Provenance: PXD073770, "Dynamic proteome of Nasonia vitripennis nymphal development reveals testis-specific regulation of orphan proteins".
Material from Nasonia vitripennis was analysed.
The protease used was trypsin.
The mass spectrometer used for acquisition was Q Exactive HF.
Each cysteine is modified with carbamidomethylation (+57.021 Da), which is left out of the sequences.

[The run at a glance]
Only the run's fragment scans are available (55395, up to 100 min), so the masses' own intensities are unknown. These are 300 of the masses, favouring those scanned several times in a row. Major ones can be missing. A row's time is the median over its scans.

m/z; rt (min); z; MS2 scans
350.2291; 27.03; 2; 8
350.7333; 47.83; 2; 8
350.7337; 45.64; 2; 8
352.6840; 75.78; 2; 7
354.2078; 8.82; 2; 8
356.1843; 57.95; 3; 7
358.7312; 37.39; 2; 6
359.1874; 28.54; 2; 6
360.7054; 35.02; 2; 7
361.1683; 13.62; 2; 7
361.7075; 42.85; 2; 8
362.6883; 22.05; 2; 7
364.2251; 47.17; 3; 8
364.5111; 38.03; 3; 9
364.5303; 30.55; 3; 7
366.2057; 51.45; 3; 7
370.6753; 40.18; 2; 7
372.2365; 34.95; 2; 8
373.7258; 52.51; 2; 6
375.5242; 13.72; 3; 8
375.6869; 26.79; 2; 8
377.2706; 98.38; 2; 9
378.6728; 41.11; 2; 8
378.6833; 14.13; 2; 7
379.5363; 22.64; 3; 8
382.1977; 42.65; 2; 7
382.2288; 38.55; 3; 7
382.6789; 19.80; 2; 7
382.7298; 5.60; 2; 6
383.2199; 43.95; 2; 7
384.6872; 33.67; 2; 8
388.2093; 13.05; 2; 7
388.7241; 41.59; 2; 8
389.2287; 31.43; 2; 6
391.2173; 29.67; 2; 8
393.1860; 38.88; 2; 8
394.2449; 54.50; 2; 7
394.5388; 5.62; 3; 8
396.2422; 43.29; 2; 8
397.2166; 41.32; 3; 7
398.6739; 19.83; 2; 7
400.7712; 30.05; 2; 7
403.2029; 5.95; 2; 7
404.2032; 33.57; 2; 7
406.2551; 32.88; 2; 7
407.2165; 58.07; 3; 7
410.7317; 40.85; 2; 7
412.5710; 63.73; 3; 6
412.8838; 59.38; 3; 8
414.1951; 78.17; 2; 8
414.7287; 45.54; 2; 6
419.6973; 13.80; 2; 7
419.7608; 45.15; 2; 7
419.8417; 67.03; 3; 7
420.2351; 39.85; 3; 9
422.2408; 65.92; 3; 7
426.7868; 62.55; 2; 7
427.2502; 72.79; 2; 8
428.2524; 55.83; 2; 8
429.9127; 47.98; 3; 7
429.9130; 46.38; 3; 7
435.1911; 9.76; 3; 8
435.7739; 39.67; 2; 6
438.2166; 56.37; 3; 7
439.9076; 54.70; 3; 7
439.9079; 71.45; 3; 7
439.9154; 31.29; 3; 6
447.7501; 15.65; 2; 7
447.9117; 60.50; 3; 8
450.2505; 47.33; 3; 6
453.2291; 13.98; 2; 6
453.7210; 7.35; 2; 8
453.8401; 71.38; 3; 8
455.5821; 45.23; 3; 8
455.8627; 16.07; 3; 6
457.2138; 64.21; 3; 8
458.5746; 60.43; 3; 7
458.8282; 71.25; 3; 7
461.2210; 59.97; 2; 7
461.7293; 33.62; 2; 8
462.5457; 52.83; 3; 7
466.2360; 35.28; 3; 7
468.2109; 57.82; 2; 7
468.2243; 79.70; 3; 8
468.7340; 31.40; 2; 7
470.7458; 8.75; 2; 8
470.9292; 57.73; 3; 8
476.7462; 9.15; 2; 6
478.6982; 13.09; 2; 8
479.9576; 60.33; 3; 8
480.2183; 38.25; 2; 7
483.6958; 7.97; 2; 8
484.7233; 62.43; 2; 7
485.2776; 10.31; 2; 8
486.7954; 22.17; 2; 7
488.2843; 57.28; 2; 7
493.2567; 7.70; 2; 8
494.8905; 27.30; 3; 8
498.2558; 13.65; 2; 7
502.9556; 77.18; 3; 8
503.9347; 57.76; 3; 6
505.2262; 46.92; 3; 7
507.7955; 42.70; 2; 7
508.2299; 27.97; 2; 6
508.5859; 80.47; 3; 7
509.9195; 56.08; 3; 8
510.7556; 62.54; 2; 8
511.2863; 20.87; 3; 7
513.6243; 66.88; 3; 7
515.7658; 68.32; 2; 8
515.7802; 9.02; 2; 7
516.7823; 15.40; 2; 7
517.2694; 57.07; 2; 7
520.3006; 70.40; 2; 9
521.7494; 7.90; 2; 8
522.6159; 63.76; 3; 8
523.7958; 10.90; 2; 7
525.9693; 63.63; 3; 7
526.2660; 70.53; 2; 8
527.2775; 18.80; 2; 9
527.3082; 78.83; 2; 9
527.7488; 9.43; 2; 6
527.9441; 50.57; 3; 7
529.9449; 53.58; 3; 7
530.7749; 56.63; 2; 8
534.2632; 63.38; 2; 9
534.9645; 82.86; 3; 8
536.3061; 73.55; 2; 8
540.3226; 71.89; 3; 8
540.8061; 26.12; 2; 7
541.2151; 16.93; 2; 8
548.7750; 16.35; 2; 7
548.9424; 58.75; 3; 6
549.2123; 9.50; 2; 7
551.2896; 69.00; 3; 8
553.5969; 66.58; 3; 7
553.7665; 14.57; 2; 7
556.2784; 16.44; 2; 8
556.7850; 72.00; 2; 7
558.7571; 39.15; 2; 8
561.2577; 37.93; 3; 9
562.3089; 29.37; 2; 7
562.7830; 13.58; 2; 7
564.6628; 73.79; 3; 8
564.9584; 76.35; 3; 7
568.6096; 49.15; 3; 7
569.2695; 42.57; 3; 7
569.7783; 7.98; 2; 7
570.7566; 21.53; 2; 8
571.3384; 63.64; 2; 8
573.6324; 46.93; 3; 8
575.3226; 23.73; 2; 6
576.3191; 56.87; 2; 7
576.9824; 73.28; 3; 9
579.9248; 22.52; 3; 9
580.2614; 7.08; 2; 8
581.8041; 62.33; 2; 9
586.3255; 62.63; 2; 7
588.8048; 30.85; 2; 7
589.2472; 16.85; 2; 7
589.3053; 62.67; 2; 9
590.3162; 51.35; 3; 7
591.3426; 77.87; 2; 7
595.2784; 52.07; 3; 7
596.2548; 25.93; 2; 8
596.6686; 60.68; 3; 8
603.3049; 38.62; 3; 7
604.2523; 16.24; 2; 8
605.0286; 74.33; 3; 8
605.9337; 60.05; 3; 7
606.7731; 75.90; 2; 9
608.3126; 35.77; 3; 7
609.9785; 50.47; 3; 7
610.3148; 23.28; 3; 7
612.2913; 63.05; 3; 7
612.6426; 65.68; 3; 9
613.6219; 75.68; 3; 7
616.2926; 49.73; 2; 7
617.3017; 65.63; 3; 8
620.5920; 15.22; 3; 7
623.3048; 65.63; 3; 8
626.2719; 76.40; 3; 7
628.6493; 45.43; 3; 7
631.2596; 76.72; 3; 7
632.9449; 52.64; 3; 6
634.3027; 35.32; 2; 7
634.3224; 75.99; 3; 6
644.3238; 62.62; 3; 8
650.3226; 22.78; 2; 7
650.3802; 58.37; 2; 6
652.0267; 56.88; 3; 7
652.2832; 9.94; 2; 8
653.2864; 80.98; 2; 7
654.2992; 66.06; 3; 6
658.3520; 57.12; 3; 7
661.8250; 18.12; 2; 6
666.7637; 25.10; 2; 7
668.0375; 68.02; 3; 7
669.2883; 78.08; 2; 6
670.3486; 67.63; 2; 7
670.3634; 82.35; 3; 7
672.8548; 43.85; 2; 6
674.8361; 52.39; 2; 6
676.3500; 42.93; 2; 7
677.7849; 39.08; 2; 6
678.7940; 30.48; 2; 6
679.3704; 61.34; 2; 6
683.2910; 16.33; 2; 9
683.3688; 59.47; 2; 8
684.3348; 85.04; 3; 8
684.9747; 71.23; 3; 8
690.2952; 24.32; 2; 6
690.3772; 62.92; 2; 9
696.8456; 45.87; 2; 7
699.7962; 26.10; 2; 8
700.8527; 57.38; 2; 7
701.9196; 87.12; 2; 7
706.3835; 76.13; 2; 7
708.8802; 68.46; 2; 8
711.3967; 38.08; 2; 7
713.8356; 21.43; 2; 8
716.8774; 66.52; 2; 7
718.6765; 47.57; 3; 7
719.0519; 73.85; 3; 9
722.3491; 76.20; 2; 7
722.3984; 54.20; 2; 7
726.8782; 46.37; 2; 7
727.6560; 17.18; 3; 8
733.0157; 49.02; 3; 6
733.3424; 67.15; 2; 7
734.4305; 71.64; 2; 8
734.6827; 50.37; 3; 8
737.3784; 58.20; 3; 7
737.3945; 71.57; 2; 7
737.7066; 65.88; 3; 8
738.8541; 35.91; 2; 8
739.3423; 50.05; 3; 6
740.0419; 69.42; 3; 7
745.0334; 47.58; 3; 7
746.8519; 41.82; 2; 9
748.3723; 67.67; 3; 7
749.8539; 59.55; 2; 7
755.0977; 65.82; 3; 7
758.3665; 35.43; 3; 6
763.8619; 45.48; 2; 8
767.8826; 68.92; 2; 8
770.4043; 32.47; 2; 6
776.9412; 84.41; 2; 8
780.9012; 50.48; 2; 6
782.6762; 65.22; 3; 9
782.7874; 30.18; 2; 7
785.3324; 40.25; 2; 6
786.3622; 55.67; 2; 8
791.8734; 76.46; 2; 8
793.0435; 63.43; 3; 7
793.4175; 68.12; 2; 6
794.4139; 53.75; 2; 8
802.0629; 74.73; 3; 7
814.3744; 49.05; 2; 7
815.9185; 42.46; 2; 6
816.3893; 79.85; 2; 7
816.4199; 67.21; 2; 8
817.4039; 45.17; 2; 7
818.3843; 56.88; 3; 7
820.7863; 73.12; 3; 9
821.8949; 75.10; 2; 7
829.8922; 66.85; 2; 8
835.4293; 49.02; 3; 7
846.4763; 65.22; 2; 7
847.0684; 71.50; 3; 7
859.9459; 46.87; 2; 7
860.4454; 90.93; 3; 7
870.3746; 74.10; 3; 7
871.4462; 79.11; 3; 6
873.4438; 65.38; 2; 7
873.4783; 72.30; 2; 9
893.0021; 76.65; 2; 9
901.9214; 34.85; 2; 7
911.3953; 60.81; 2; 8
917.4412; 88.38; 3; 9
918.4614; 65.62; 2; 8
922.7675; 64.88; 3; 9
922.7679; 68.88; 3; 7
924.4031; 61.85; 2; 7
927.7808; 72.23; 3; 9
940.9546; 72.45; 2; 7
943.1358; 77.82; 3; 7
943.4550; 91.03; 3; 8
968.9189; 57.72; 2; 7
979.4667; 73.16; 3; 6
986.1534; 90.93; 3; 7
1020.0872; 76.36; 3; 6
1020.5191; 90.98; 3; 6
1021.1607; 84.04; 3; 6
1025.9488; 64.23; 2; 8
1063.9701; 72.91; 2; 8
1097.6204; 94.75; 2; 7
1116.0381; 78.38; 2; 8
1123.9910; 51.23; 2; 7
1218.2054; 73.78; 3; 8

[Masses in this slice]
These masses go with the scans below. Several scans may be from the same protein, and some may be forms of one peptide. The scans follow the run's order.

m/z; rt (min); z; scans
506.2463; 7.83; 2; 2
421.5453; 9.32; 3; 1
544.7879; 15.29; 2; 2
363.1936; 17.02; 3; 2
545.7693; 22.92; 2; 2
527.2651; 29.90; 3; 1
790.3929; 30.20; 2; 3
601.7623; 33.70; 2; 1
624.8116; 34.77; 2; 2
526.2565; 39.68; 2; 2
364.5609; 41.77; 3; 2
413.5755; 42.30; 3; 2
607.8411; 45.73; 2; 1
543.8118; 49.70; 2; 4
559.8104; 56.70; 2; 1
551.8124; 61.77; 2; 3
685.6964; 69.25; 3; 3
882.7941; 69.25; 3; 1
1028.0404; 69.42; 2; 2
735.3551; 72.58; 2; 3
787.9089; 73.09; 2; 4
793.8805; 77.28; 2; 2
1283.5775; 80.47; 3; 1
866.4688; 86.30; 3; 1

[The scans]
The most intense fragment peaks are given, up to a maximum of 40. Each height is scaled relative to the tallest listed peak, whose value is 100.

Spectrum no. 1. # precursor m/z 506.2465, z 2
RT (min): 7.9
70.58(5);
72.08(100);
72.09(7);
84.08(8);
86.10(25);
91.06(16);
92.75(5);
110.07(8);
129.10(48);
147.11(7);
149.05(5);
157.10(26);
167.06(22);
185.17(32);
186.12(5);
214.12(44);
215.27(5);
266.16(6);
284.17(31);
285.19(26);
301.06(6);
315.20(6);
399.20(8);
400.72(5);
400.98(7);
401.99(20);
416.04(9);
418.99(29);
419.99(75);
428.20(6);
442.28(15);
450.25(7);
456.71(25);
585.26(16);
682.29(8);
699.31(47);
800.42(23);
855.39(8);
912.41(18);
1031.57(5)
Matches:
1) VGGVNADDHK, 0.99
Protein: Protein disulfide-isomerase A6 homolog (100113567, A0A7M7LJ81)
Matched peaks: 147.11 [y1], 284.17 [y2], 399.20 [y3], 585.26 [y5], 699.31 [y6], 855.39 [y8], 428.20 [y8++], 912.41 [y9], 456.71 [y9++], 157.10 [b2], 214.12 [b3], 266.16 [y2-H2O], 682.29 [y6-NH3], 129.10 [a2], 186.12 [a3], 72.08 [imm(V)], 84.08 [imm(K-NH3)], 110.07 [imm(H)]

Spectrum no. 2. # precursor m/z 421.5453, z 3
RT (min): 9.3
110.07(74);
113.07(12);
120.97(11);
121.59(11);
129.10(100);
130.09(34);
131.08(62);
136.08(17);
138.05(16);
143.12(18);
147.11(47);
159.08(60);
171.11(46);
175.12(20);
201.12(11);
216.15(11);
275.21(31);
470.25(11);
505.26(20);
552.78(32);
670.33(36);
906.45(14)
Matches:
1) ASPTSSNIDDKK, 0.90
Protein: Ran-specific GTPase-activating protein (100120568, A0A7M7LUZ9)
Matched peaks: 147.11 [y1], 275.21 [y2], 505.26 [y4], 906.45 [y8], 552.78 [y10++], 159.08 [b2], 129.10 [y1-H2O], 130.09 [y1-NH3], 131.08 [a2]

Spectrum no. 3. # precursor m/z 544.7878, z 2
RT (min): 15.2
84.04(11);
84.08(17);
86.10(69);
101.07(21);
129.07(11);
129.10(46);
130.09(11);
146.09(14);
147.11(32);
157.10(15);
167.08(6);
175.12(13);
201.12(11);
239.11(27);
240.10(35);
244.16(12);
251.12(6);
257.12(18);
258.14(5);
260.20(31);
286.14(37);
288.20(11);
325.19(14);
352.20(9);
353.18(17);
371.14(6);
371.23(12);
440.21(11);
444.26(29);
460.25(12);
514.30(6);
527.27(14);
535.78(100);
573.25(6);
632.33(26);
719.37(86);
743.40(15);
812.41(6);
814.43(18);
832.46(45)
Matches:
1) QQISSTPATR, 0.99
Protein: 33 kDa inner dynein arm light chain, axonemal (A0A7M7QWM7)
Matched peaks: 175.12 [y1], 444.26 [y4], 632.33 [y6], 719.37 [y7], 832.46 [y8], 257.12 [b2], 814.43 [y8-H2O], 239.11 [b2-H2O], 240.10 [b2-NH3], 352.20 [b3-H2O], 353.18 [b3-NH3], 440.21 [b4-NH3], 101.07 [a1], 535.78 [prec-H2O++], 201.12 [int(IS)], 286.14 [int(STP)], 84.04 [imm(Q-NH3)], 86.10 [imm(L/I)]

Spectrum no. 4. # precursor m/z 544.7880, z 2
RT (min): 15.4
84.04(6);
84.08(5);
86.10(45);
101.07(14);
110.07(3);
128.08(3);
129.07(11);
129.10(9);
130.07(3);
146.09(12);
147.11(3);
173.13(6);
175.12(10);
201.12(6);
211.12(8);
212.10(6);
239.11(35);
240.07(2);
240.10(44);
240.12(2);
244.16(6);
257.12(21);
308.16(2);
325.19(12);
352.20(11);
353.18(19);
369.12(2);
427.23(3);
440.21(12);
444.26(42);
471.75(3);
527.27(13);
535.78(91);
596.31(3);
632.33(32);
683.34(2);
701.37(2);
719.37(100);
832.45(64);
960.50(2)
The same precursor as scan 3 and at about the same time. Shared peaks include scan 3's b2, y1, y4, y6, y7 and y8.
Matches:
1) QQISSTPATR, 0.99
Protein: 33 kDa inner dynein arm light chain, axonemal (A0A7M7QWM7)
Matched peaks: 175.12 [y1], 444.26 [y4], 632.33 [y6], 719.37 [y7], 832.45 [y8], 960.50 [y9], 257.12 [b2], 427.23 [y4-NH3], 308.16 [y6-NH3++], 471.75 [y9-H2O++], 239.11 [b2-H2O], 240.10 [b2-NH3], 352.20 [b3-H2O], 353.18 [b3-NH3], 440.21 [b4-NH3], 101.07 [a1], 535.78 [prec-H2O++], 173.13 [int(IS-CO)], 201.12 [int(IS)], 84.04 [imm(Q-NH3)], 86.10 [imm(L/I)]

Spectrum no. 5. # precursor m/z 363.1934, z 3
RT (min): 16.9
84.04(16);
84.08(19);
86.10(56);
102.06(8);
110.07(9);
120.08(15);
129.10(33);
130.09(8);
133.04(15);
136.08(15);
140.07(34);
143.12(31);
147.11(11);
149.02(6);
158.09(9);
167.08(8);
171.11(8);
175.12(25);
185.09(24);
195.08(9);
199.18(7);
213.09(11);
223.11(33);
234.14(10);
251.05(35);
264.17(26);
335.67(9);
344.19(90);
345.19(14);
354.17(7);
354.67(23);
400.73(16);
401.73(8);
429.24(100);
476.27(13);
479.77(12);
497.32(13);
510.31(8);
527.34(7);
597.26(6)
Matches:
1) ETGICPVRR, 0.99
Protein: 33 kDa inner dynein arm light chain, axonemal (A0A7M7QWM7)
Matched peaks: 175.12 [y1], 527.34 [y4], 264.17 [y4++], 344.19 [y5++], 400.73 [y6++], 429.24 [y7++], 479.77 [y8++], 158.09 [y1-NH3], 510.31 [y4-NH3], 335.67 [y5-NH3++], 213.09 [b2-H2O], 102.06 [a1], 143.12 [int(GI-CO)], 171.11 [int(GI)], 84.04 [imm(E-H2O)], 86.10 [imm(L/I)], 133.04 [imm(C(cam))]

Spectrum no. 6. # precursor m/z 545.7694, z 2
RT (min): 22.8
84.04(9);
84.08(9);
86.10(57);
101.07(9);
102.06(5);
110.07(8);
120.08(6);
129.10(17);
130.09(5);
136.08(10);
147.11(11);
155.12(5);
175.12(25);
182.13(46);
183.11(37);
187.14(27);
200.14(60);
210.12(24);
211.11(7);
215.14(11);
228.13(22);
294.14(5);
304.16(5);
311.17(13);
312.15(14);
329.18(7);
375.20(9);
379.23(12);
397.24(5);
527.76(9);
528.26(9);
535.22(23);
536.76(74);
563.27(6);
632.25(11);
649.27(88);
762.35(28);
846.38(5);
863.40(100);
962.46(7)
Matches:
1) QVTINCAER, 0.99
Protein: 33 kDa inner dynein arm light chain, axonemal (A0A7M7QWM7)
Matched peaks: 175.12 [y1], 304.16 [y2], 375.20 [y3], 535.22 [y4], 649.27 [y5], 762.35 [y6], 863.40 [y7], 962.46 [y8], 228.13 [b2], 329.18 [b3], 632.25 [y5-NH3], 846.38 [y7-NH3], 210.12 [b2-H2O], 211.11 [b2-NH3], 311.17 [b3-H2O], 312.15 [b3-NH3], 101.07 [a1], 200.14 [a2], 536.76 [prec-H2O++], 187.14 [int(TI-CO)], 215.14 [int(TI)], 84.04 [imm(E-H2O)], 86.10 [imm(L/I)], 102.06 [imm(E)]

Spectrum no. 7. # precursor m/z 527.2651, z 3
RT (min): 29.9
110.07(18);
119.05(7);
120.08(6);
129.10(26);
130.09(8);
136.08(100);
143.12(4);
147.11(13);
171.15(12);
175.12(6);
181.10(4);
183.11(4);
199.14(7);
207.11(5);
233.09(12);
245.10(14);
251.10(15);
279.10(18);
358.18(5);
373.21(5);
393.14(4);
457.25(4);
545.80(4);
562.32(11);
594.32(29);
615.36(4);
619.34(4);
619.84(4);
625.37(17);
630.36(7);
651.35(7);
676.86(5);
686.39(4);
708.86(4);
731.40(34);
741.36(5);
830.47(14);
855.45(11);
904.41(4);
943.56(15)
Matches:
1) YDNPM(ox)LVTTRPEK, 0.99
Protein: 33 kDa inner dynein arm light chain, axonemal (A0A7M7QWM7)
Matched peaks: 147.11 [y1], 373.21 [y3], 630.36 [y5], 731.40 [y6], 830.47 [y7], 943.56 [y8], 545.80 [y9++], 594.32 [y10++], 651.35 [y11++], 708.86 [y12++], 279.10 [b2], 393.14 [b3], 129.10 [y1-H2O], 130.09 [y1-NH3], 562.32 [y10-CH4SO++], 251.10 [a2], 245.10 [int(PM(ox))], 457.25 [int(PM(ox)LV)], 136.08 [imm(Y)]

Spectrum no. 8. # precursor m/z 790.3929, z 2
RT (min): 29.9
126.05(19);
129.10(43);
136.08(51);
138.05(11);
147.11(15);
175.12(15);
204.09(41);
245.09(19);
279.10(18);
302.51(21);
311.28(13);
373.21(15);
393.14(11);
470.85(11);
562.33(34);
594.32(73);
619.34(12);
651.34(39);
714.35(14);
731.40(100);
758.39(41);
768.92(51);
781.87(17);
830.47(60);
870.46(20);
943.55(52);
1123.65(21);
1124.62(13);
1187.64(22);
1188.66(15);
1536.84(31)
Same neutral mass as scan 7, at another charge and at about the same time. Recurring here: scan 7's b3, y1, y3, y6, y7, y8, y10++ and y11++.
Matches:
1) YDNPM(ox)LVTTRPEK, 0.99
Protein: 33 kDa inner dynein arm light chain, axonemal (A0A7M7QWM7)
Matched peaks: 147.11 [y1], 373.21 [y3], 731.40 [y6], 830.47 [y7], 943.55 [y8], 1187.64 [y10], 594.32 [y10++], 651.34 [y11++], 279.10 [b2], 393.14 [b3], 129.10 [y1-H2O], 1123.65 [y10-CH4SO], 562.33 [y10-CH4SO++], 758.39 [prec-CH4SO++], 781.87 [prec-NH3++], 245.09 [int(PM(ox))], 136.08 [imm(Y)]

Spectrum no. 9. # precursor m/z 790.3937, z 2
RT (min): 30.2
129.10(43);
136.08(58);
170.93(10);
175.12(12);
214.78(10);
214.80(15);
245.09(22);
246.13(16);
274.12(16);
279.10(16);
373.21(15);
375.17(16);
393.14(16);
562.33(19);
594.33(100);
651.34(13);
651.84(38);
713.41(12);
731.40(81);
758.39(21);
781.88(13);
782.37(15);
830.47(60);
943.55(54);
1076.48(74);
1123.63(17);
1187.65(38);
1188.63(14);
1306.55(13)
Same neutral mass as scan 7, at another charge and at about the same time. The peaks in common include scan 7's b2, b3, y3, y6, y7, y8, y10++ and y11++.
Matches:
1) YDNPM(ox)LVTTRPEK, 0.99
Protein: 33 kDa inner dynein arm light chain, axonemal (A0A7M7QWM7)
Matched peaks: 373.21 [y3], 731.40 [y6], 830.47 [y7], 943.55 [y8], 1187.65 [y10], 594.33 [y10++], 651.34 [y11++], 279.10 [b2], 393.14 [b3], 129.10 [y1-H2O], 1123.63 [y10-CH4SO], 562.33 [y10-CH4SO++], 758.39 [prec-CH4SO++], 781.88 [prec-NH3++], 245.09 [int(PM(ox))], 136.08 [imm(Y)]

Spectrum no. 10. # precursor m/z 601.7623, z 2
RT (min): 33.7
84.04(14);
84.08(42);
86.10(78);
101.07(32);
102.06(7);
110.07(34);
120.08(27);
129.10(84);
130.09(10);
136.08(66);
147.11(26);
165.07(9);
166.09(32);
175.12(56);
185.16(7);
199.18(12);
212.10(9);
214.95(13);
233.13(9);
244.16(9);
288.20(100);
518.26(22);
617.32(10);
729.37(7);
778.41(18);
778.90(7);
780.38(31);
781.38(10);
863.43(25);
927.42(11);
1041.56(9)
Matches:
1) M(ox)QM(ox)YVDDIR, 0.99
Protein: Malate dehydrogenase (A0A7M7TEE0)
Matched peaks: 175.12 [y1], 288.20 [y2], 518.26 [y4], 617.32 [y5], 780.38 [y6], 927.42 [y7], 863.43 [y7-CH4SO], 212.10 [b2-CH4SO], 84.04 [imm(Q-NH3)], 86.10 [imm(L/I)], 101.07 [imm(Q)], 136.08 [imm(Y)]

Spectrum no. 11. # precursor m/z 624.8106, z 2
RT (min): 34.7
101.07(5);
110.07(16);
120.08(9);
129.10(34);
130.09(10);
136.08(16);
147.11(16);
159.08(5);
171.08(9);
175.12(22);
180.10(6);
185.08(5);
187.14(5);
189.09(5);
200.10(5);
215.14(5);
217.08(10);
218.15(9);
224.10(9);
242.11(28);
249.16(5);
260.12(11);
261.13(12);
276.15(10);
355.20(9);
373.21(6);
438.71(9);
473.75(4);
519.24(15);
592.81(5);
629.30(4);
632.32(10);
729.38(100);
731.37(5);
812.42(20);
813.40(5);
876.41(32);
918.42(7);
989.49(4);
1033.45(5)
Matches:
1) ASTLM(ox)PLGGEEK, 0.99
Protein: Malate dehydrogenase (A0A7M7TEE0)
Matched peaks: 147.11 [y1], 276.15 [y2], 519.24 [y5], 632.32 [y6], 729.38 [y7], 876.41 [y8], 438.71 [y8++], 989.49 [y9], 159.08 [b2], 260.12 [b3], 373.21 [b4], 129.10 [y1-H2O], 130.09 [y1-NH3], 812.42 [y8-CH4SO], 242.11 [b3-H2O], 355.20 [b4-H2O], 592.81 [prec-CH4SO++], 171.08 [int(ST-H2O)], 187.14 [int(TL-CO)], 189.09 [int(ST)], 215.14 [int(TL)], 261.13 [int(LM(ox))]

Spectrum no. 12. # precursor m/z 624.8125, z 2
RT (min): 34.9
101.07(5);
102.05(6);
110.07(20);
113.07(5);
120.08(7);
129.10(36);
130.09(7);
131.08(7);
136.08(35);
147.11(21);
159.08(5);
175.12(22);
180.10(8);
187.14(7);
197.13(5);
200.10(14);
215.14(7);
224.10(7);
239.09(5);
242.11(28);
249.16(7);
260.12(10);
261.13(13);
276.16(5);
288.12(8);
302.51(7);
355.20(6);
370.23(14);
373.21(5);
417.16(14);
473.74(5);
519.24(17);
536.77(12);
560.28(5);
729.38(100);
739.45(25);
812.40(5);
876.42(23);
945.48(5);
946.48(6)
Same precursor as scan 11 and at about the same time. Shared peaks include scan 11's b2, b3, b4, y1, y2, y5, y7 and y8.
Matches:
1) ASTLM(ox)PLGGEEK, 0.99
Protein: Malate dehydrogenase (A0A7M7TEE0)
Matched peaks: 147.11 [y1], 276.16 [y2], 519.24 [y5], 729.38 [y7], 876.42 [y8], 159.08 [b2], 260.12 [b3], 373.21 [b4], 129.10 [y1-H2O], 130.09 [y1-NH3], 536.77 [y10-H2O++], 242.11 [b3-H2O], 355.20 [b4-H2O], 131.08 [a2], 187.14 [int(TL-CO)], 197.13 [int(TL-H2O)], 215.14 [int(TL)], 261.13 [int(LM(ox))], 102.05 [imm(E)]

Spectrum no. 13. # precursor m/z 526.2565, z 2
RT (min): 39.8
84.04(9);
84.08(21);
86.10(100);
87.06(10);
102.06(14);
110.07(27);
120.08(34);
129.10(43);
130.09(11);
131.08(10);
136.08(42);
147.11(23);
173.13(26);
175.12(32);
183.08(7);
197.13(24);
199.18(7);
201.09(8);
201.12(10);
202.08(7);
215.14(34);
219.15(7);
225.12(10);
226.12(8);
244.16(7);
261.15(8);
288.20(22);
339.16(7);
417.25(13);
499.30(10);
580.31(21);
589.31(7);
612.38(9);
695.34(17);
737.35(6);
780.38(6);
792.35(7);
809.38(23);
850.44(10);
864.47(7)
Matches:
1) ELNDYEIR, 0.90
2) (ac)-ASANLEYNK, 0.05
The evidence is split between these peptides.
Protein: RRM domain-containing protein (A0A7M7QTA2)
Matched peaks (best match): 175.12 [y1], 288.20 [y2], 417.25 [y3], 580.31 [y4], 695.34 [y5], 809.38 [y6], 792.35 [y6-NH3], 225.12 [b2-H2O], 339.16 [b3-H2O], 102.06 [a1], 215.14 [a2], 84.04 [imm(E-H2O)], 86.10 [imm(L/I)], 87.06 [imm(N)], 136.08 [imm(Y)]

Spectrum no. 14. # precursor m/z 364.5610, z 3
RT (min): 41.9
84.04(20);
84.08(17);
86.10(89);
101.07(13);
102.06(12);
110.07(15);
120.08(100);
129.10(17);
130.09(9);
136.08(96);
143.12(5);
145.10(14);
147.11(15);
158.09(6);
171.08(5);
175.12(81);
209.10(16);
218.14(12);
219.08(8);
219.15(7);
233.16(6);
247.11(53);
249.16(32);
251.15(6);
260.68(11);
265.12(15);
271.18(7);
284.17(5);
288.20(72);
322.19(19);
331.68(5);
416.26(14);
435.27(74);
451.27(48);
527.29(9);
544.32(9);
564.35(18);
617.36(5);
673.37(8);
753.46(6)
Matches:
1) LAHLLQQLR, 0.99
Protein: Malate dehydrogenase (A0A7M7TEE0)
Matched peaks: 175.12 [y1], 288.20 [y2], 416.26 [y3], 544.32 [y4], 322.19 [b3], 435.27 [b4], 218.14 [b4++], 158.09 [y1-NH3], 271.18 [y2-NH3], 527.29 [y4-NH3], 753.46 [y6-NH3], 209.10 [int(AH)], 251.15 [int(HL)], 84.04 [imm(Q-NH3)], 86.10 [imm(L/I)], 101.07 [imm(Q)], 110.07 [imm(H)]

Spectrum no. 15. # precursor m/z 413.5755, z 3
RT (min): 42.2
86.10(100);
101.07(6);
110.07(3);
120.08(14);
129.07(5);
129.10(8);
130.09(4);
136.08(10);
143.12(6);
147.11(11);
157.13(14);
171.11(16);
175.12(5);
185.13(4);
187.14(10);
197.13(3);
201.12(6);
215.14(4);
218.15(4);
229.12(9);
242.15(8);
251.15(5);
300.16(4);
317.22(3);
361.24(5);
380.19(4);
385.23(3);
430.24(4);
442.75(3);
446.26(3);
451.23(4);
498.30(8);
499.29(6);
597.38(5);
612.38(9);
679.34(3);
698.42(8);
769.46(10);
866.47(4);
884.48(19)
Matches:
1) LGALDATVHTIK, 0.99
Protein: Protein disulfide-isomerase A6 homolog (100113567, A0A7M7LJ81)
Matched peaks: 147.11 [y1], 361.24 [y3], 498.30 [y4], 597.38 [y5], 698.42 [y6], 769.46 [y7], 385.23 [y7++], 884.48 [y8], 442.75 [y8++], 499.29 [y9++], 171.11 [b2], 242.15 [b3], 129.10 [y1-H2O], 130.09 [y1-NH3], 866.47 [y8-H2O], 143.12 [a2], 101.07 [int(GA-CO)], 129.07 [int(GA)], 157.13 [int(AL-CO)], 185.13 [int(AL)], 187.14 [int(TI-CO)], 197.13 [int(TI-H2O)], 201.12 [int(TV)], 215.14 [int(TI)], 229.12 [int(LD)], 300.16 [int(ALD)], 86.10 [imm(L/I)], 110.07 [imm(H)]

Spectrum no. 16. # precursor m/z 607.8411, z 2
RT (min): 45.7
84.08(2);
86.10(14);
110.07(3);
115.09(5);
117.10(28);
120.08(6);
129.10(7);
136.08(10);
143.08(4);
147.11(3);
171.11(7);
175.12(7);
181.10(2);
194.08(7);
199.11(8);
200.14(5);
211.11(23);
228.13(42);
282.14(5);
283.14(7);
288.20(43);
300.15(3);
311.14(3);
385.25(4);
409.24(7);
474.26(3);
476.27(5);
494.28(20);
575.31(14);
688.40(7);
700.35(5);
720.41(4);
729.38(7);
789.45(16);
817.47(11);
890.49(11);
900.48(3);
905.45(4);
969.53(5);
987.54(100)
Matches:
1) VQPTTLTADIR, 0.99
Protein: 33 kDa inner dynein arm light chain, axonemal (A0A7M7QWM7)
Matched peaks: 175.12 [y1], 288.20 [y2], 474.26 [y4], 575.31 [y5], 688.40 [y6], 789.45 [y7], 890.49 [y8], 987.54 [y9], 494.28 [y9++], 228.13 [b2], 969.53 [y9-H2O], 211.11 [b2-NH3], 200.14 [a2], 171.11 [int(PT-CO)], 181.10 [int(PT-H2O)], 199.11 [int(PT)], 282.14 [int(PTT-H2O)], 300.15 [int(PTT)], 86.10 [imm(L/I)]

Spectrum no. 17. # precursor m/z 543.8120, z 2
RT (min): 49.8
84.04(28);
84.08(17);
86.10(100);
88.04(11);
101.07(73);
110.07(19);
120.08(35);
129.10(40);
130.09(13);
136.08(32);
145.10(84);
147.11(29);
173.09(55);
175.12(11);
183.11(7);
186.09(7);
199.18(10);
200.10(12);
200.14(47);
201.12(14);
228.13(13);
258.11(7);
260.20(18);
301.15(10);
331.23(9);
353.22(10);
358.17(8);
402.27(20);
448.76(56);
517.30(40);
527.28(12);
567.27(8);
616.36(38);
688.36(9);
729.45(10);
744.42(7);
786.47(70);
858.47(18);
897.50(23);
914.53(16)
Matches:
1) TAQGLVDAALK, 0.99
Protein: Protein disulfide-isomerase A6 homolog (100113567, A0A7M7LJ81)
Matched peaks: 147.11 [y1], 260.20 [y2], 331.23 [y3], 402.27 [y4], 517.30 [y5], 616.36 [y6], 729.45 [y7], 786.47 [y8], 914.53 [y9], 173.09 [b2], 301.15 [b3], 358.17 [b4], 129.10 [y1-H2O], 130.09 [y1-NH3], 897.50 [y9-NH3], 448.76 [y9-H2O++], 145.10 [a2], 186.09 [int(QG)], 200.10 [int(AQ)], 258.11 [int(DAA)], 84.04 [imm(Q-NH3)], 84.08 [imm(K-NH3)], 86.10 [imm(L/I)], 88.04 [imm(D)], 101.07 [imm(Q)]

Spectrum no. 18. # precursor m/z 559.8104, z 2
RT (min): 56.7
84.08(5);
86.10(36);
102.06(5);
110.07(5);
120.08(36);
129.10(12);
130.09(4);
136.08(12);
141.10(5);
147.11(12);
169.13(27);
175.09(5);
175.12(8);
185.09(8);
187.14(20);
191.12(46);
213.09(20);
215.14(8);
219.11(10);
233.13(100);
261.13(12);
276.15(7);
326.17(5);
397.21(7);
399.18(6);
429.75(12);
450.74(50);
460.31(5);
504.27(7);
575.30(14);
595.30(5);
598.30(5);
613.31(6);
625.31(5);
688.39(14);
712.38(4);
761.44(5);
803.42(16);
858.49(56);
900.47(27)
Matches:
1) M(ox)IPSVDTLVK, 0.90
Protein: 33 kDa inner dynein arm light chain, axonemal (A0A7M7QWM7)
Matched peaks: 147.11 [y1], 460.31 [y4], 761.44 [y7], 858.49 [y8], 429.75 [y8++], 261.13 [b2], 129.10 [y1-H2O], 130.09 [y1-NH3], 595.30 [b6-CH4SO], 233.13 [a2], 399.18 [int(PSVD)], 613.31 [int(PSVDTL)], 84.08 [imm(K-NH3)], 86.10 [imm(L/I)]
Further peaks fit a co-eluting peptide: AFPDLAVEEK/2 at m/z 559.79, with 219.11 [b2], 276.15 [y2], 504.27 [y4], 575.30 [y5], 688.39 [y6], 803.42 [y7], 900.47 [y8]

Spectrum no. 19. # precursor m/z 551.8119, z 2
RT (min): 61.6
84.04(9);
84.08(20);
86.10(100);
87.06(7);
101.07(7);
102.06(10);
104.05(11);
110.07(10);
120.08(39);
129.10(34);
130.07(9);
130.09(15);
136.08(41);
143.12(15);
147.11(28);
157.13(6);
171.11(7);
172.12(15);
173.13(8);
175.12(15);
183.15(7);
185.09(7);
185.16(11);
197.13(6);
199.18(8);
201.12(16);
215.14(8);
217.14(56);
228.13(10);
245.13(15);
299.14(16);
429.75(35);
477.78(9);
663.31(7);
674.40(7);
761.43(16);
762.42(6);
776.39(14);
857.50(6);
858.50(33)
Against scan 18, this peptide measures about 16.00 Da lighter. Recurring here: scan 18's y1, y7, y8 and y8++. Shifted by that mass: that scan's b2 to 245.13.
Matches:
1) MIPSVDTLVK, 0.90
Protein: 33 kDa inner dynein arm light chain, axonemal (A0A7M7QWM7)
Matched peaks: 147.11 [y1], 674.40 [y6], 761.43 [y7], 858.50 [y8], 429.75 [y8++], 245.13 [b2], 129.10 [y1-H2O], 130.09 [y1-NH3], 477.78 [y9-NH3++], 217.14 [a2], 185.09 [int(PS)], 197.13 [int(TL-H2O)], 215.14 [int(TL)], 84.08 [imm(K-NH3)], 86.10 [imm(L/I)], 104.05 [imm(M)]

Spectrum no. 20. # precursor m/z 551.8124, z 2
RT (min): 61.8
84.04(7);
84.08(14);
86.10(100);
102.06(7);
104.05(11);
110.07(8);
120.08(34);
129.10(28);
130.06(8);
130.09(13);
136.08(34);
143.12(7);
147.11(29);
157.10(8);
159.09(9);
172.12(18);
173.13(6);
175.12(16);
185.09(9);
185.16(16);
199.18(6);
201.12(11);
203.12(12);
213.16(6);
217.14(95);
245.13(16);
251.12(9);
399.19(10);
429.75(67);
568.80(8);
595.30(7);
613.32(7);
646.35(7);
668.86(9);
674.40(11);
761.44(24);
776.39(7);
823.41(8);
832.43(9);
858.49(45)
The same precursor as scan 19 and at about the same time. Shared peaks include that scan's b2, y1, y6, y7, y8 and y8++.
Matches:
1) MIPSVDTLVK, 0.90
Protein: 33 kDa inner dynein arm light chain, axonemal (A0A7M7QWM7)
Matched peaks: 147.11 [y1], 674.40 [y6], 761.44 [y7], 858.49 [y8], 429.75 [y8++], 245.13 [b2], 129.10 [y1-H2O], 130.09 [y1-NH3], 217.14 [a2], 157.10 [int(PS-CO)], 185.09 [int(PS)], 185.16 [int(LV-CO)], 213.16 [int(LV)], 399.19 [int(PSVD)], 613.32 [int(PSVDTL)], 84.08 [imm(K-NH3)], 86.10 [imm(L/I)], 104.05 [imm(M)]

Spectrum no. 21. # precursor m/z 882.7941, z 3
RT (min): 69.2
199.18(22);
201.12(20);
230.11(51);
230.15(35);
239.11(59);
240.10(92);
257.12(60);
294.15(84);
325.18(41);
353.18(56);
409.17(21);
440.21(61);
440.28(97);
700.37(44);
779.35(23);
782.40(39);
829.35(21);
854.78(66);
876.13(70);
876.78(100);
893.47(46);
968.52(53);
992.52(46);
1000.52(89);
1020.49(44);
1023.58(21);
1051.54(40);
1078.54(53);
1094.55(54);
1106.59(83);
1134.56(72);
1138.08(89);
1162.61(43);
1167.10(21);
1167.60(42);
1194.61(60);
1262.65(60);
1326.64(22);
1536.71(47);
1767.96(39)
Matches:
1) QQISSTPATRLDVINLQEQLDM(ox)K as its M+2 isotope, 0.90
Protein: 33 kDa inner dynein arm light chain, axonemal (A0A7M7QWM7)
Matched peaks: 294.15 [y2], 409.17 [y3], 779.35 [y6], 1020.49 [y8], 1134.56 [y9], 1000.52 [y17++], 1094.55 [y19++], 1138.08 [y20++], 1194.61 [y21++], 257.12 [b2], 230.15 [y2-CH4SO], 968.52 [y17-CH4SO++], 239.11 [b2-H2O], 240.10 [b2-NH3], 353.18 [b3-NH3], 440.21 [b4-NH3], 1167.10 [b21-H2O++], 1167.60 [b21-NH3++], 876.13 [prec-H2O+++], 201.12 [int(IS)]

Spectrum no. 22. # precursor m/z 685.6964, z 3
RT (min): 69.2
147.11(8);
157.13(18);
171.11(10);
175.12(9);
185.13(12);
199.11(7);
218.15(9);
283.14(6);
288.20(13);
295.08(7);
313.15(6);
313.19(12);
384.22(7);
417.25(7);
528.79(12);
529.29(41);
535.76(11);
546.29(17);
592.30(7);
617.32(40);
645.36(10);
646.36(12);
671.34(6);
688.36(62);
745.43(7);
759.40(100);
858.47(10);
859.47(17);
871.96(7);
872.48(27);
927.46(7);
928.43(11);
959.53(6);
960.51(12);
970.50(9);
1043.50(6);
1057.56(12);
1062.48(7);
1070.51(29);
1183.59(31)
Matches:
1) ALQAEQGKEDLIAAAEELR, 0.99
Protein: 33 kDa inner dynein arm light chain, axonemal (A0A7M7QWM7)
Matched peaks: 175.12 [y1], 288.20 [y2], 417.25 [y3], 546.29 [y4], 617.32 [y5], 688.36 [y6], 759.40 [y7], 872.48 [y8], 185.13 [b2], 313.19 [b3], 384.22 [b4], 1070.51 [b10], 535.76 [b10++], 1183.59 [b11], 592.30 [b11++], 671.34 [y6-NH3], 927.46 [y17-NH3++], 157.13 [a2]

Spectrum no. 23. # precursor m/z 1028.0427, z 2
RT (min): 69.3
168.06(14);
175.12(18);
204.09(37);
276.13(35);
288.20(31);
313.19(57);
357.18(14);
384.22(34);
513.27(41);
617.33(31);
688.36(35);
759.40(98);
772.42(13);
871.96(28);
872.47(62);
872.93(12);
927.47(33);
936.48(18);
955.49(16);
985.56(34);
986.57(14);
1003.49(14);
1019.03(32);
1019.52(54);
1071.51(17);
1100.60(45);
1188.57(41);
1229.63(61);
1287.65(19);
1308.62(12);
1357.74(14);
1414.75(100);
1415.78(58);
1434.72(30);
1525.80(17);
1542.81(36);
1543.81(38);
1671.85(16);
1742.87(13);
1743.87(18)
The same neutral mass as scan 22, in a different charge state and at about the same time. Shared peaks include that scan's b3, b4, y1, y2, y5, y6, y7 and y8.
Matches:
1) ALQAEQGKEDLIAAAEELR, 0.99
Protein: 33 kDa inner dynein arm light chain, axonemal (A0A7M7QWM7)
Matched peaks: 175.12 [y1], 288.20 [y2], 617.33 [y5], 688.36 [y6], 759.40 [y7], 872.47 [y8], 985.56 [y9], 1100.60 [y10], 1229.63 [y11], 1357.74 [y12], 1414.75 [y13], 1542.81 [y14], 1671.85 [y15], 1742.87 [y16], 871.96 [y16++], 313.19 [b3], 384.22 [b4], 513.27 [b5], 955.49 [b9], 1525.80 [y14-NH3], 927.47 [y17-NH3++], 1019.03 [prec-H2O++], 1019.52 [prec-NH3++], 1543.81 [y14 M+1], 1743.87 [y16 M+1]
Further peaks fit a co-eluting peptide: YASDALFVNAGQTCIAPTR/2 at m/z 1028.00, with 1003.49 [y9], 1188.57 [y11], 1287.65 [y12], 1434.72 [y13]

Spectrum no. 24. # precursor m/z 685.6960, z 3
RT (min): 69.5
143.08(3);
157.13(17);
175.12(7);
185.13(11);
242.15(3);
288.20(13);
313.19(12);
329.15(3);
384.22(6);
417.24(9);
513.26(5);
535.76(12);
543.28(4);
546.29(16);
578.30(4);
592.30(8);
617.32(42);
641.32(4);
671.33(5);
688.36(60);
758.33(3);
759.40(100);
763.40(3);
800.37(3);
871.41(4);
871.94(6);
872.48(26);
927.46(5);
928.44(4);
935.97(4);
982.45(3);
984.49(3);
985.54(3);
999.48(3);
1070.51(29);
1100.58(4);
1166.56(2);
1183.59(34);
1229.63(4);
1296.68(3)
The same precursor as scan 22 and at about the same time. Recurring here: scan 22's y1, y2, y3, y4, y5, y6, y7 and y8.
Matches:
1) ALQAEQGKEDLIAAAEELR, 0.99
Protein: 33 kDa inner dynein arm light chain, axonemal (A0A7M7QWM7)
Matched peaks: 175.12 [y1], 288.20 [y2], 417.24 [y3], 546.29 [y4], 617.32 [y5], 688.36 [y6], 759.40 [y7], 872.48 [y8], 1100.58 [y10], 1229.63 [y11], 871.94 [y16++], 935.97 [y17++], 185.13 [b2], 313.19 [b3], 384.22 [b4], 513.26 [b5], 641.32 [b6], 1070.51 [b10], 535.76 [b10++], 1183.59 [b11], 592.30 [b11++], 1296.68 [b12], 763.40 [y14-NH3++], 927.46 [y17-NH3++], 1166.56 [b11-NH3], 157.13 [a2], 143.08 [int(AA)], 242.15 [int(LQ)], 329.15 [int(QAE)]

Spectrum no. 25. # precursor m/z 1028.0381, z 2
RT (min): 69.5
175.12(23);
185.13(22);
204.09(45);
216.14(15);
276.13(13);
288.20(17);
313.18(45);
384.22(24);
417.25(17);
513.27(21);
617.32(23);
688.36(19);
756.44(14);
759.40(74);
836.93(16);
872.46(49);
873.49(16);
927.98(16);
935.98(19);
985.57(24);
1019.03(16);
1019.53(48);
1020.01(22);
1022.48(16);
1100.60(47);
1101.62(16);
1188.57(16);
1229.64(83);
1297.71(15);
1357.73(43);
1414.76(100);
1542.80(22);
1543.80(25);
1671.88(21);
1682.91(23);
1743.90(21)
The same neutral mass as scan 24, at another charge and at about the same time. Shared peaks include that scan's y2, y3, y5, y6, y7, y10, y11 and y17++.
Matches:
1) ALQAEQGKEDLIAAAEELR, 0.99
Protein: 33 kDa inner dynein arm light chain, axonemal (A0A7M7QWM7)
Matched peaks: 175.12 [y1], 288.20 [y2], 417.25 [y3], 617.32 [y5], 688.36 [y6], 759.40 [y7], 985.57 [y9], 1100.60 [y10], 1229.64 [y11], 1357.73 [y12], 1414.76 [y13], 1542.80 [y14], 1671.88 [y15], 935.98 [y17++], 185.13 [b2], 313.18 [b3], 384.22 [b4], 513.27 [b5], 1019.03 [prec-H2O++], 1019.53 [prec-NH3++], 1543.80 [y14 M+1]

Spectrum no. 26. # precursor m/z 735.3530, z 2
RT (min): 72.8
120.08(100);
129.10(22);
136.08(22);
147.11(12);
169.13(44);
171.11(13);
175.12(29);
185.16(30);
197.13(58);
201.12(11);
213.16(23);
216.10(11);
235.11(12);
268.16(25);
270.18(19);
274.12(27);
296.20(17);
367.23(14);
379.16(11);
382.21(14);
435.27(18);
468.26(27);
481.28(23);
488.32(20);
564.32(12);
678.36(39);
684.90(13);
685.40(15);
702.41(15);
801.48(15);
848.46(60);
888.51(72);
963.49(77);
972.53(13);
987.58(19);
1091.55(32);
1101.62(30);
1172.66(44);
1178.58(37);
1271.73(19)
Matches:
1) GSFSQDGINEFLR, 0.99
Protein: Protein disulfide-isomerase A6 homolog (100113567, A0A7M7LJ81)
Matched peaks: 175.12 [y1], 435.27 [y3], 678.36 [y5], 848.46 [y7], 963.49 [y8], 1091.55 [y9], 1178.58 [y10], 379.16 [b4], 274.12 [b3-H2O], 120.08 [imm(F)]
Further peaks fit a co-eluting peptide: VPVANVSVVDLTVR/2 at m/z 734.43, with 197.13 [b2], 296.20 [b3], 367.23 [b4], 481.28 [b5], 488.32 [y4], 702.41 [y6], 801.48 [y7], 888.51 [y8], 987.58 [y9], 1101.62 [y10], 1172.66 [y11], 1271.73 [y12]

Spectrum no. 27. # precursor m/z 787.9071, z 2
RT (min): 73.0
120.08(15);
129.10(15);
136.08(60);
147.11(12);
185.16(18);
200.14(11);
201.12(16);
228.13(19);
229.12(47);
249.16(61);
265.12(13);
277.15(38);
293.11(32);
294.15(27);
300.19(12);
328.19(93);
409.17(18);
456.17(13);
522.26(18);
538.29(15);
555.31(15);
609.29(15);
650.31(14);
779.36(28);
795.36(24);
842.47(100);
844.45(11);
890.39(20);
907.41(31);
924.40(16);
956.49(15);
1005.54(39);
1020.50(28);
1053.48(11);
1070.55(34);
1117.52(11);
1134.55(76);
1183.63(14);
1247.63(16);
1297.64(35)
Matches:
1) LDVINLQEQLDM(ox)K, 0.99
Protein: 33 kDa inner dynein arm light chain, axonemal (A0A7M7QWM7)
Matched peaks: 147.11 [y1], 294.15 [y2], 409.17 [y3], 522.26 [y4], 650.31 [y5], 779.36 [y6], 907.41 [y7], 1020.50 [y8], 1134.55 [y9], 1247.63 [y10], 229.12 [b2], 328.19 [b3], 555.31 [b5], 129.10 [y1-H2O], 890.39 [y7-NH3], 1070.55 [y9-CH4SO], 1117.52 [y9-NH3], 1183.63 [y10-CH4SO], 538.29 [b5-NH3], 201.12 [a2], 300.19 [a3], 200.14 [int(IN-CO)], 228.13 [int(IN)]

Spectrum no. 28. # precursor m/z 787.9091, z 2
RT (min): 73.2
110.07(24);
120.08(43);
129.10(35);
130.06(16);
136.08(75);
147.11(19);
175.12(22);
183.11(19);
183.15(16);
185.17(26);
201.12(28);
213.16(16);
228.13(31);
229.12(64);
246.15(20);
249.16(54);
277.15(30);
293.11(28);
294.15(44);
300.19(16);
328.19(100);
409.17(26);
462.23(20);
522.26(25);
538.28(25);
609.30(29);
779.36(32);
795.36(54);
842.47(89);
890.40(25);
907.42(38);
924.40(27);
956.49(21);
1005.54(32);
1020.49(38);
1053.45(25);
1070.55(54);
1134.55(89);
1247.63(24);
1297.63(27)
Same precursor as scan 27 and at about the same time. Shared peaks include scan 27's y2, y3, y4, y6, y7, y8, y9 and y10.
Matches:
1) LDVINLQEQLDM(ox)K, 0.99
Protein: 33 kDa inner dynein arm light chain, axonemal (A0A7M7QWM7)
Matched peaks: 147.11 [y1], 294.15 [y2], 409.17 [y3], 522.26 [y4], 779.36 [y6], 907.42 [y7], 1020.49 [y8], 1134.55 [y9], 1247.63 [y10], 229.12 [b2], 328.19 [b3], 129.10 [y1-H2O], 890.40 [y7-NH3], 1070.55 [y9-CH4SO], 538.28 [b5-NH3], 201.12 [a2], 300.19 [a3], 185.17 [int(VI-CO)], 213.16 [int(VI)], 228.13 [int(IN)]

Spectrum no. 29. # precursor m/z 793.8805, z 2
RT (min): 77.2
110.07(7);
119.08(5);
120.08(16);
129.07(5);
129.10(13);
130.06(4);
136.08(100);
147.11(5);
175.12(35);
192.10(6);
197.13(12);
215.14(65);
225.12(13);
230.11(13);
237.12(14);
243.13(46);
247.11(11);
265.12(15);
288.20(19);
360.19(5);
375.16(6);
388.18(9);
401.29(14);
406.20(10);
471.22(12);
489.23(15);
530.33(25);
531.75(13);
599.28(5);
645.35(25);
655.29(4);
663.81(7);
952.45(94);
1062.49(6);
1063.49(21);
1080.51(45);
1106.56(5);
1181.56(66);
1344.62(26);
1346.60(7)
Matches:
1) ELYTQCFDEIIR, 0.99
Protein: 33 kDa inner dynein arm light chain, axonemal (A0A7M7QWM7)
Matched peaks: 175.12 [y1], 288.20 [y2], 401.29 [y3], 530.33 [y4], 645.35 [y5], 952.45 [y7], 1080.51 [y8], 1181.56 [y9], 1344.62 [y10], 243.13 [b2], 406.20 [b3], 1062.49 [y8-H2O], 1063.49 [y8-NH3], 531.75 [y8-H2O++], 663.81 [y10-H2O++], 225.12 [b2-H2O], 388.18 [b3-H2O], 489.23 [b4-H2O], 215.14 [a2], 230.11 [int(TQ)], 237.12 [int(YT-CO)], 247.11 [int(YT-H2O)], 265.12 [int(YT)], 120.08 [imm(F)], 136.08 [imm(Y)]

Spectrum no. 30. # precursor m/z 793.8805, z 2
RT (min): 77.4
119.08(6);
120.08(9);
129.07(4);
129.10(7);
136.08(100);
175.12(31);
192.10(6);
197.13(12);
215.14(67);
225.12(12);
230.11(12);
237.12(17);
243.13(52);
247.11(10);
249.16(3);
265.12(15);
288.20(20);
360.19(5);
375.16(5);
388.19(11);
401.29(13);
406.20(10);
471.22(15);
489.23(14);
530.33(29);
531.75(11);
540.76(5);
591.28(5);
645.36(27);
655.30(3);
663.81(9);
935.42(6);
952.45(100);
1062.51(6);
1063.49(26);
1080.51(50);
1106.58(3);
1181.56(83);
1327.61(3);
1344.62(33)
The same precursor as scan 29 and at about the same time. The peaks in common include that scan's y2, y3, y4, y5, y7, y8, y9 and y10.
Matches:
1) ELYTQCFDEIIR, 0.99
Protein: 33 kDa inner dynein arm light chain, axonemal (A0A7M7QWM7)
Matched peaks: 175.12 [y1], 288.20 [y2], 401.29 [y3], 530.33 [y4], 645.36 [y5], 952.45 [y7], 1080.51 [y8], 540.76 [y8++], 1181.56 [y9], 591.28 [y9++], 1344.62 [y10], 243.13 [b2], 406.20 [b3], 935.42 [y7-NH3], 1062.51 [y8-H2O], 1063.49 [y8-NH3], 531.75 [y8-H2O++], 663.81 [y10-H2O++], 225.12 [b2-H2O], 388.19 [b3-H2O], 489.23 [b4-H2O], 215.14 [a2], 230.11 [int(TQ)], 237.12 [int(YT-CO)], 247.11 [int(YT-H2O)], 265.12 [int(YT)], 120.08 [imm(F)], 136.08 [imm(Y)]

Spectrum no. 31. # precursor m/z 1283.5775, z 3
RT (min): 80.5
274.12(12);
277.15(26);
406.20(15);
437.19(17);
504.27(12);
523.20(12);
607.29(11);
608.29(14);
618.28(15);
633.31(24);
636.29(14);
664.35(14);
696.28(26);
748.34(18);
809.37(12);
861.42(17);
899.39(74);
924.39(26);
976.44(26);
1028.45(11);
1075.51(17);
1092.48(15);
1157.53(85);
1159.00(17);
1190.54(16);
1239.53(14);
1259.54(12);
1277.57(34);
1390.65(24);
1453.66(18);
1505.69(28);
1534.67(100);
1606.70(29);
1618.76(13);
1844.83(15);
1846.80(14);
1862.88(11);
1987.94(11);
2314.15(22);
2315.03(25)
Matches:
1) IYETEPWDGKDAEPPQEEDIDLSDVDLDEKDEL as its M+1 isotope, 0.99
Protein: Protein disulfide-isomerase A6 homolog (100113567, A0A7M7LJ81)
Matched peaks: 504.27 [y4], 633.31 [y5], 748.34 [y6], 861.42 [y7], 976.44 [y8], 1075.51 [y9], 1190.54 [y10], 1277.57 [y11], 1390.65 [y12], 1505.69 [y13], 1618.76 [y14], 1157.53 [y20++], 1606.70 [y28++], 277.15 [b2], 406.20 [b3], 636.29 [b5], 1534.67 [b13], 1844.83 [y16-H2O], 618.28 [b5-H2O], 608.29 [a5], 523.20 [int(YETE)], 696.28 [int(PPQEED)]

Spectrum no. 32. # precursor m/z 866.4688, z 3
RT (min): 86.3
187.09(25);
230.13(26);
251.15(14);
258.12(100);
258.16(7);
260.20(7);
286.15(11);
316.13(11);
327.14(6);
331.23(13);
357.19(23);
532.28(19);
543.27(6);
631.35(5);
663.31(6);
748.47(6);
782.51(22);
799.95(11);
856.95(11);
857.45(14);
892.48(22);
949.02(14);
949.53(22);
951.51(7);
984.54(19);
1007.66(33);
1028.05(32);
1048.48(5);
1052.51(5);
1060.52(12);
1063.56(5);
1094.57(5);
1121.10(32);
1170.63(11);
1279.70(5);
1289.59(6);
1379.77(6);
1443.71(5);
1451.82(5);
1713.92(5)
Matches:
1) AWVWSALADFADEQPKPQLLAIK, 0.90
Protein: Ran-specific GTPase-activating protein (100120568, A0A7M7LUZ9)
Matched peaks: 260.20 [y2], 331.23 [y3], 782.51 [y7], 1007.66 [y9], 1379.77 [y12], 856.95 [y15++], 892.48 [y16++], 949.02 [y17++], 984.54 [y18++], 1028.05 [y19++], 1121.10 [y20++], 1170.63 [y21++], 258.12 [b2], 357.19 [b3], 543.27 [b4], 230.13 [a2], 286.15 [int(WV)], 857.45 [y15++ M+1]

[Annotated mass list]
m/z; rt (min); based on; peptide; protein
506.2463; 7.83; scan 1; VGGVNADDHK; Protein disulfide-isomerase A6 homolog (A0A7M7LJ81)
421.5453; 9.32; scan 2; ASPTSSNIDDKK; Ran-specific GTPase-activating protein (A0A7M7LUZ9)
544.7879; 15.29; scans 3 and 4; QQISSTPATR; 33 kDa inner dynein arm light chain, axonemal (A0A7M7QWM7)
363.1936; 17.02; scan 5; ETGICPVRR; 33 kDa inner dynein arm light chain, axonemal (A0A7M7QWM7)
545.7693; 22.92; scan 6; QVTINCAER; 33 kDa inner dynein arm light chain, axonemal (A0A7M7QWM7)
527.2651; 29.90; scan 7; YDNPM(ox)LVTTRPEK; 33 kDa inner dynein arm light chain, axonemal (A0A7M7QWM7)
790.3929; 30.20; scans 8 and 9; YDNPM(ox)LVTTRPEK; 33 kDa inner dynein arm light chain, axonemal (A0A7M7QWM7)
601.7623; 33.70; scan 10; M(ox)QM(ox)YVDDIR; Malate dehydrogenase (A0A7M7TEE0)
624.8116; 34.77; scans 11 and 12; ASTLM(ox)PLGGEEK; Malate dehydrogenase (A0A7M7TEE0)
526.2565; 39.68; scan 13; ELNDYEIR; RRM domain-containing protein (A0A7M7QTA2)
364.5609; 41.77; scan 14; LAHLLQQLR; Malate dehydrogenase (A0A7M7TEE0)
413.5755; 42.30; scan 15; LGALDATVHTIK; Protein disulfide-isomerase A6 homolog (A0A7M7LJ81)
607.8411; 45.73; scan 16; VQPTTLTADIR; 33 kDa inner dynein arm light chain, axonemal (A0A7M7QWM7)
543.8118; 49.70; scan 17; TAQGLVDAALK; Protein disulfide-isomerase A6 homolog (A0A7M7LJ81)
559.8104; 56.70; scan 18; M(ox)IPSVDTLVK; 33 kDa inner dynein arm light chain, axonemal (A0A7M7QWM7)
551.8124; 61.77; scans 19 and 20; MIPSVDTLVK; 33 kDa inner dynein arm light chain, axonemal (A0A7M7QWM7)
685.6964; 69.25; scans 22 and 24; ALQAEQGKEDLIAAAEELR; 33 kDa inner dynein arm light chain, axonemal (A0A7M7QWM7)
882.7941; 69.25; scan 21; QQISSTPATRLDVINLQEQLDM(ox)K as its M+2 isotope; 33 kDa inner dynein arm light chain, axonemal (A0A7M7QWM7)
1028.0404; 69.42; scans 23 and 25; ALQAEQGKEDLIAAAEELR; 33 kDa inner dynein arm light chain, axonemal (A0A7M7QWM7)
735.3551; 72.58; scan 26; GSFSQDGINEFLR; Protein disulfide-isomerase A6 homolog (A0A7M7LJ81)
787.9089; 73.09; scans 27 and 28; LDVINLQEQLDM(ox)K; 33 kDa inner dynein arm light chain, axonemal (A0A7M7QWM7)
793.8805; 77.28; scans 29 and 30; ELYTQCFDEIIR; 33 kDa inner dynein arm light chain, axonemal (A0A7M7QWM7)
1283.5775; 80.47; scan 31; IYETEPWDGKDAEPPQEEDIDLSDVDLDEKDEL as its M+1 isotope; Protein disulfide-isomerase A6 homolog (A0A7M7LJ81)
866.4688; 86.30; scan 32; AWVWSALADFADEQPKPQLLAIK; Ran-specific GTPase-activating protein (A0A7M7LUZ9)

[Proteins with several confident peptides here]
- Scans 1, 15, 17, 26 and 31: 5 peptides of Protein disulfide-isomerase A6 homolog (100113567, A0A7M7LJ81). These scans cover residues 79-88, 120-130, 212-223, 373-385 and 405-437 of its 437 residues.
- Scans 2 and 32: 2 peptides of Ran-specific GTPase-activating protein (100120568, A0A7M7LUZ9). These scans cover residues 130-152 and 211-222 of its 254 residues.
- Scans 3, 4, 5, 6, 7, 8, 9, 16, 18, 19, 20, 21, 22, 23, 24, 25, 27, 28, 29 and 30: 10 peptides of 33 kDa inner dynein arm light chain, axonemal (A0A7M7QWM7). These scans cover residues 9-31, 47-57, 82-104, 112-141 and 174-192 of its 253 residues.
- Scans 10, 11, 12 and 14: 3 peptides of Malate dehydrogenase (A0A7M7TEE0). These scans cover residues 105-113, 273-284 and 345-353 of its 412 residues.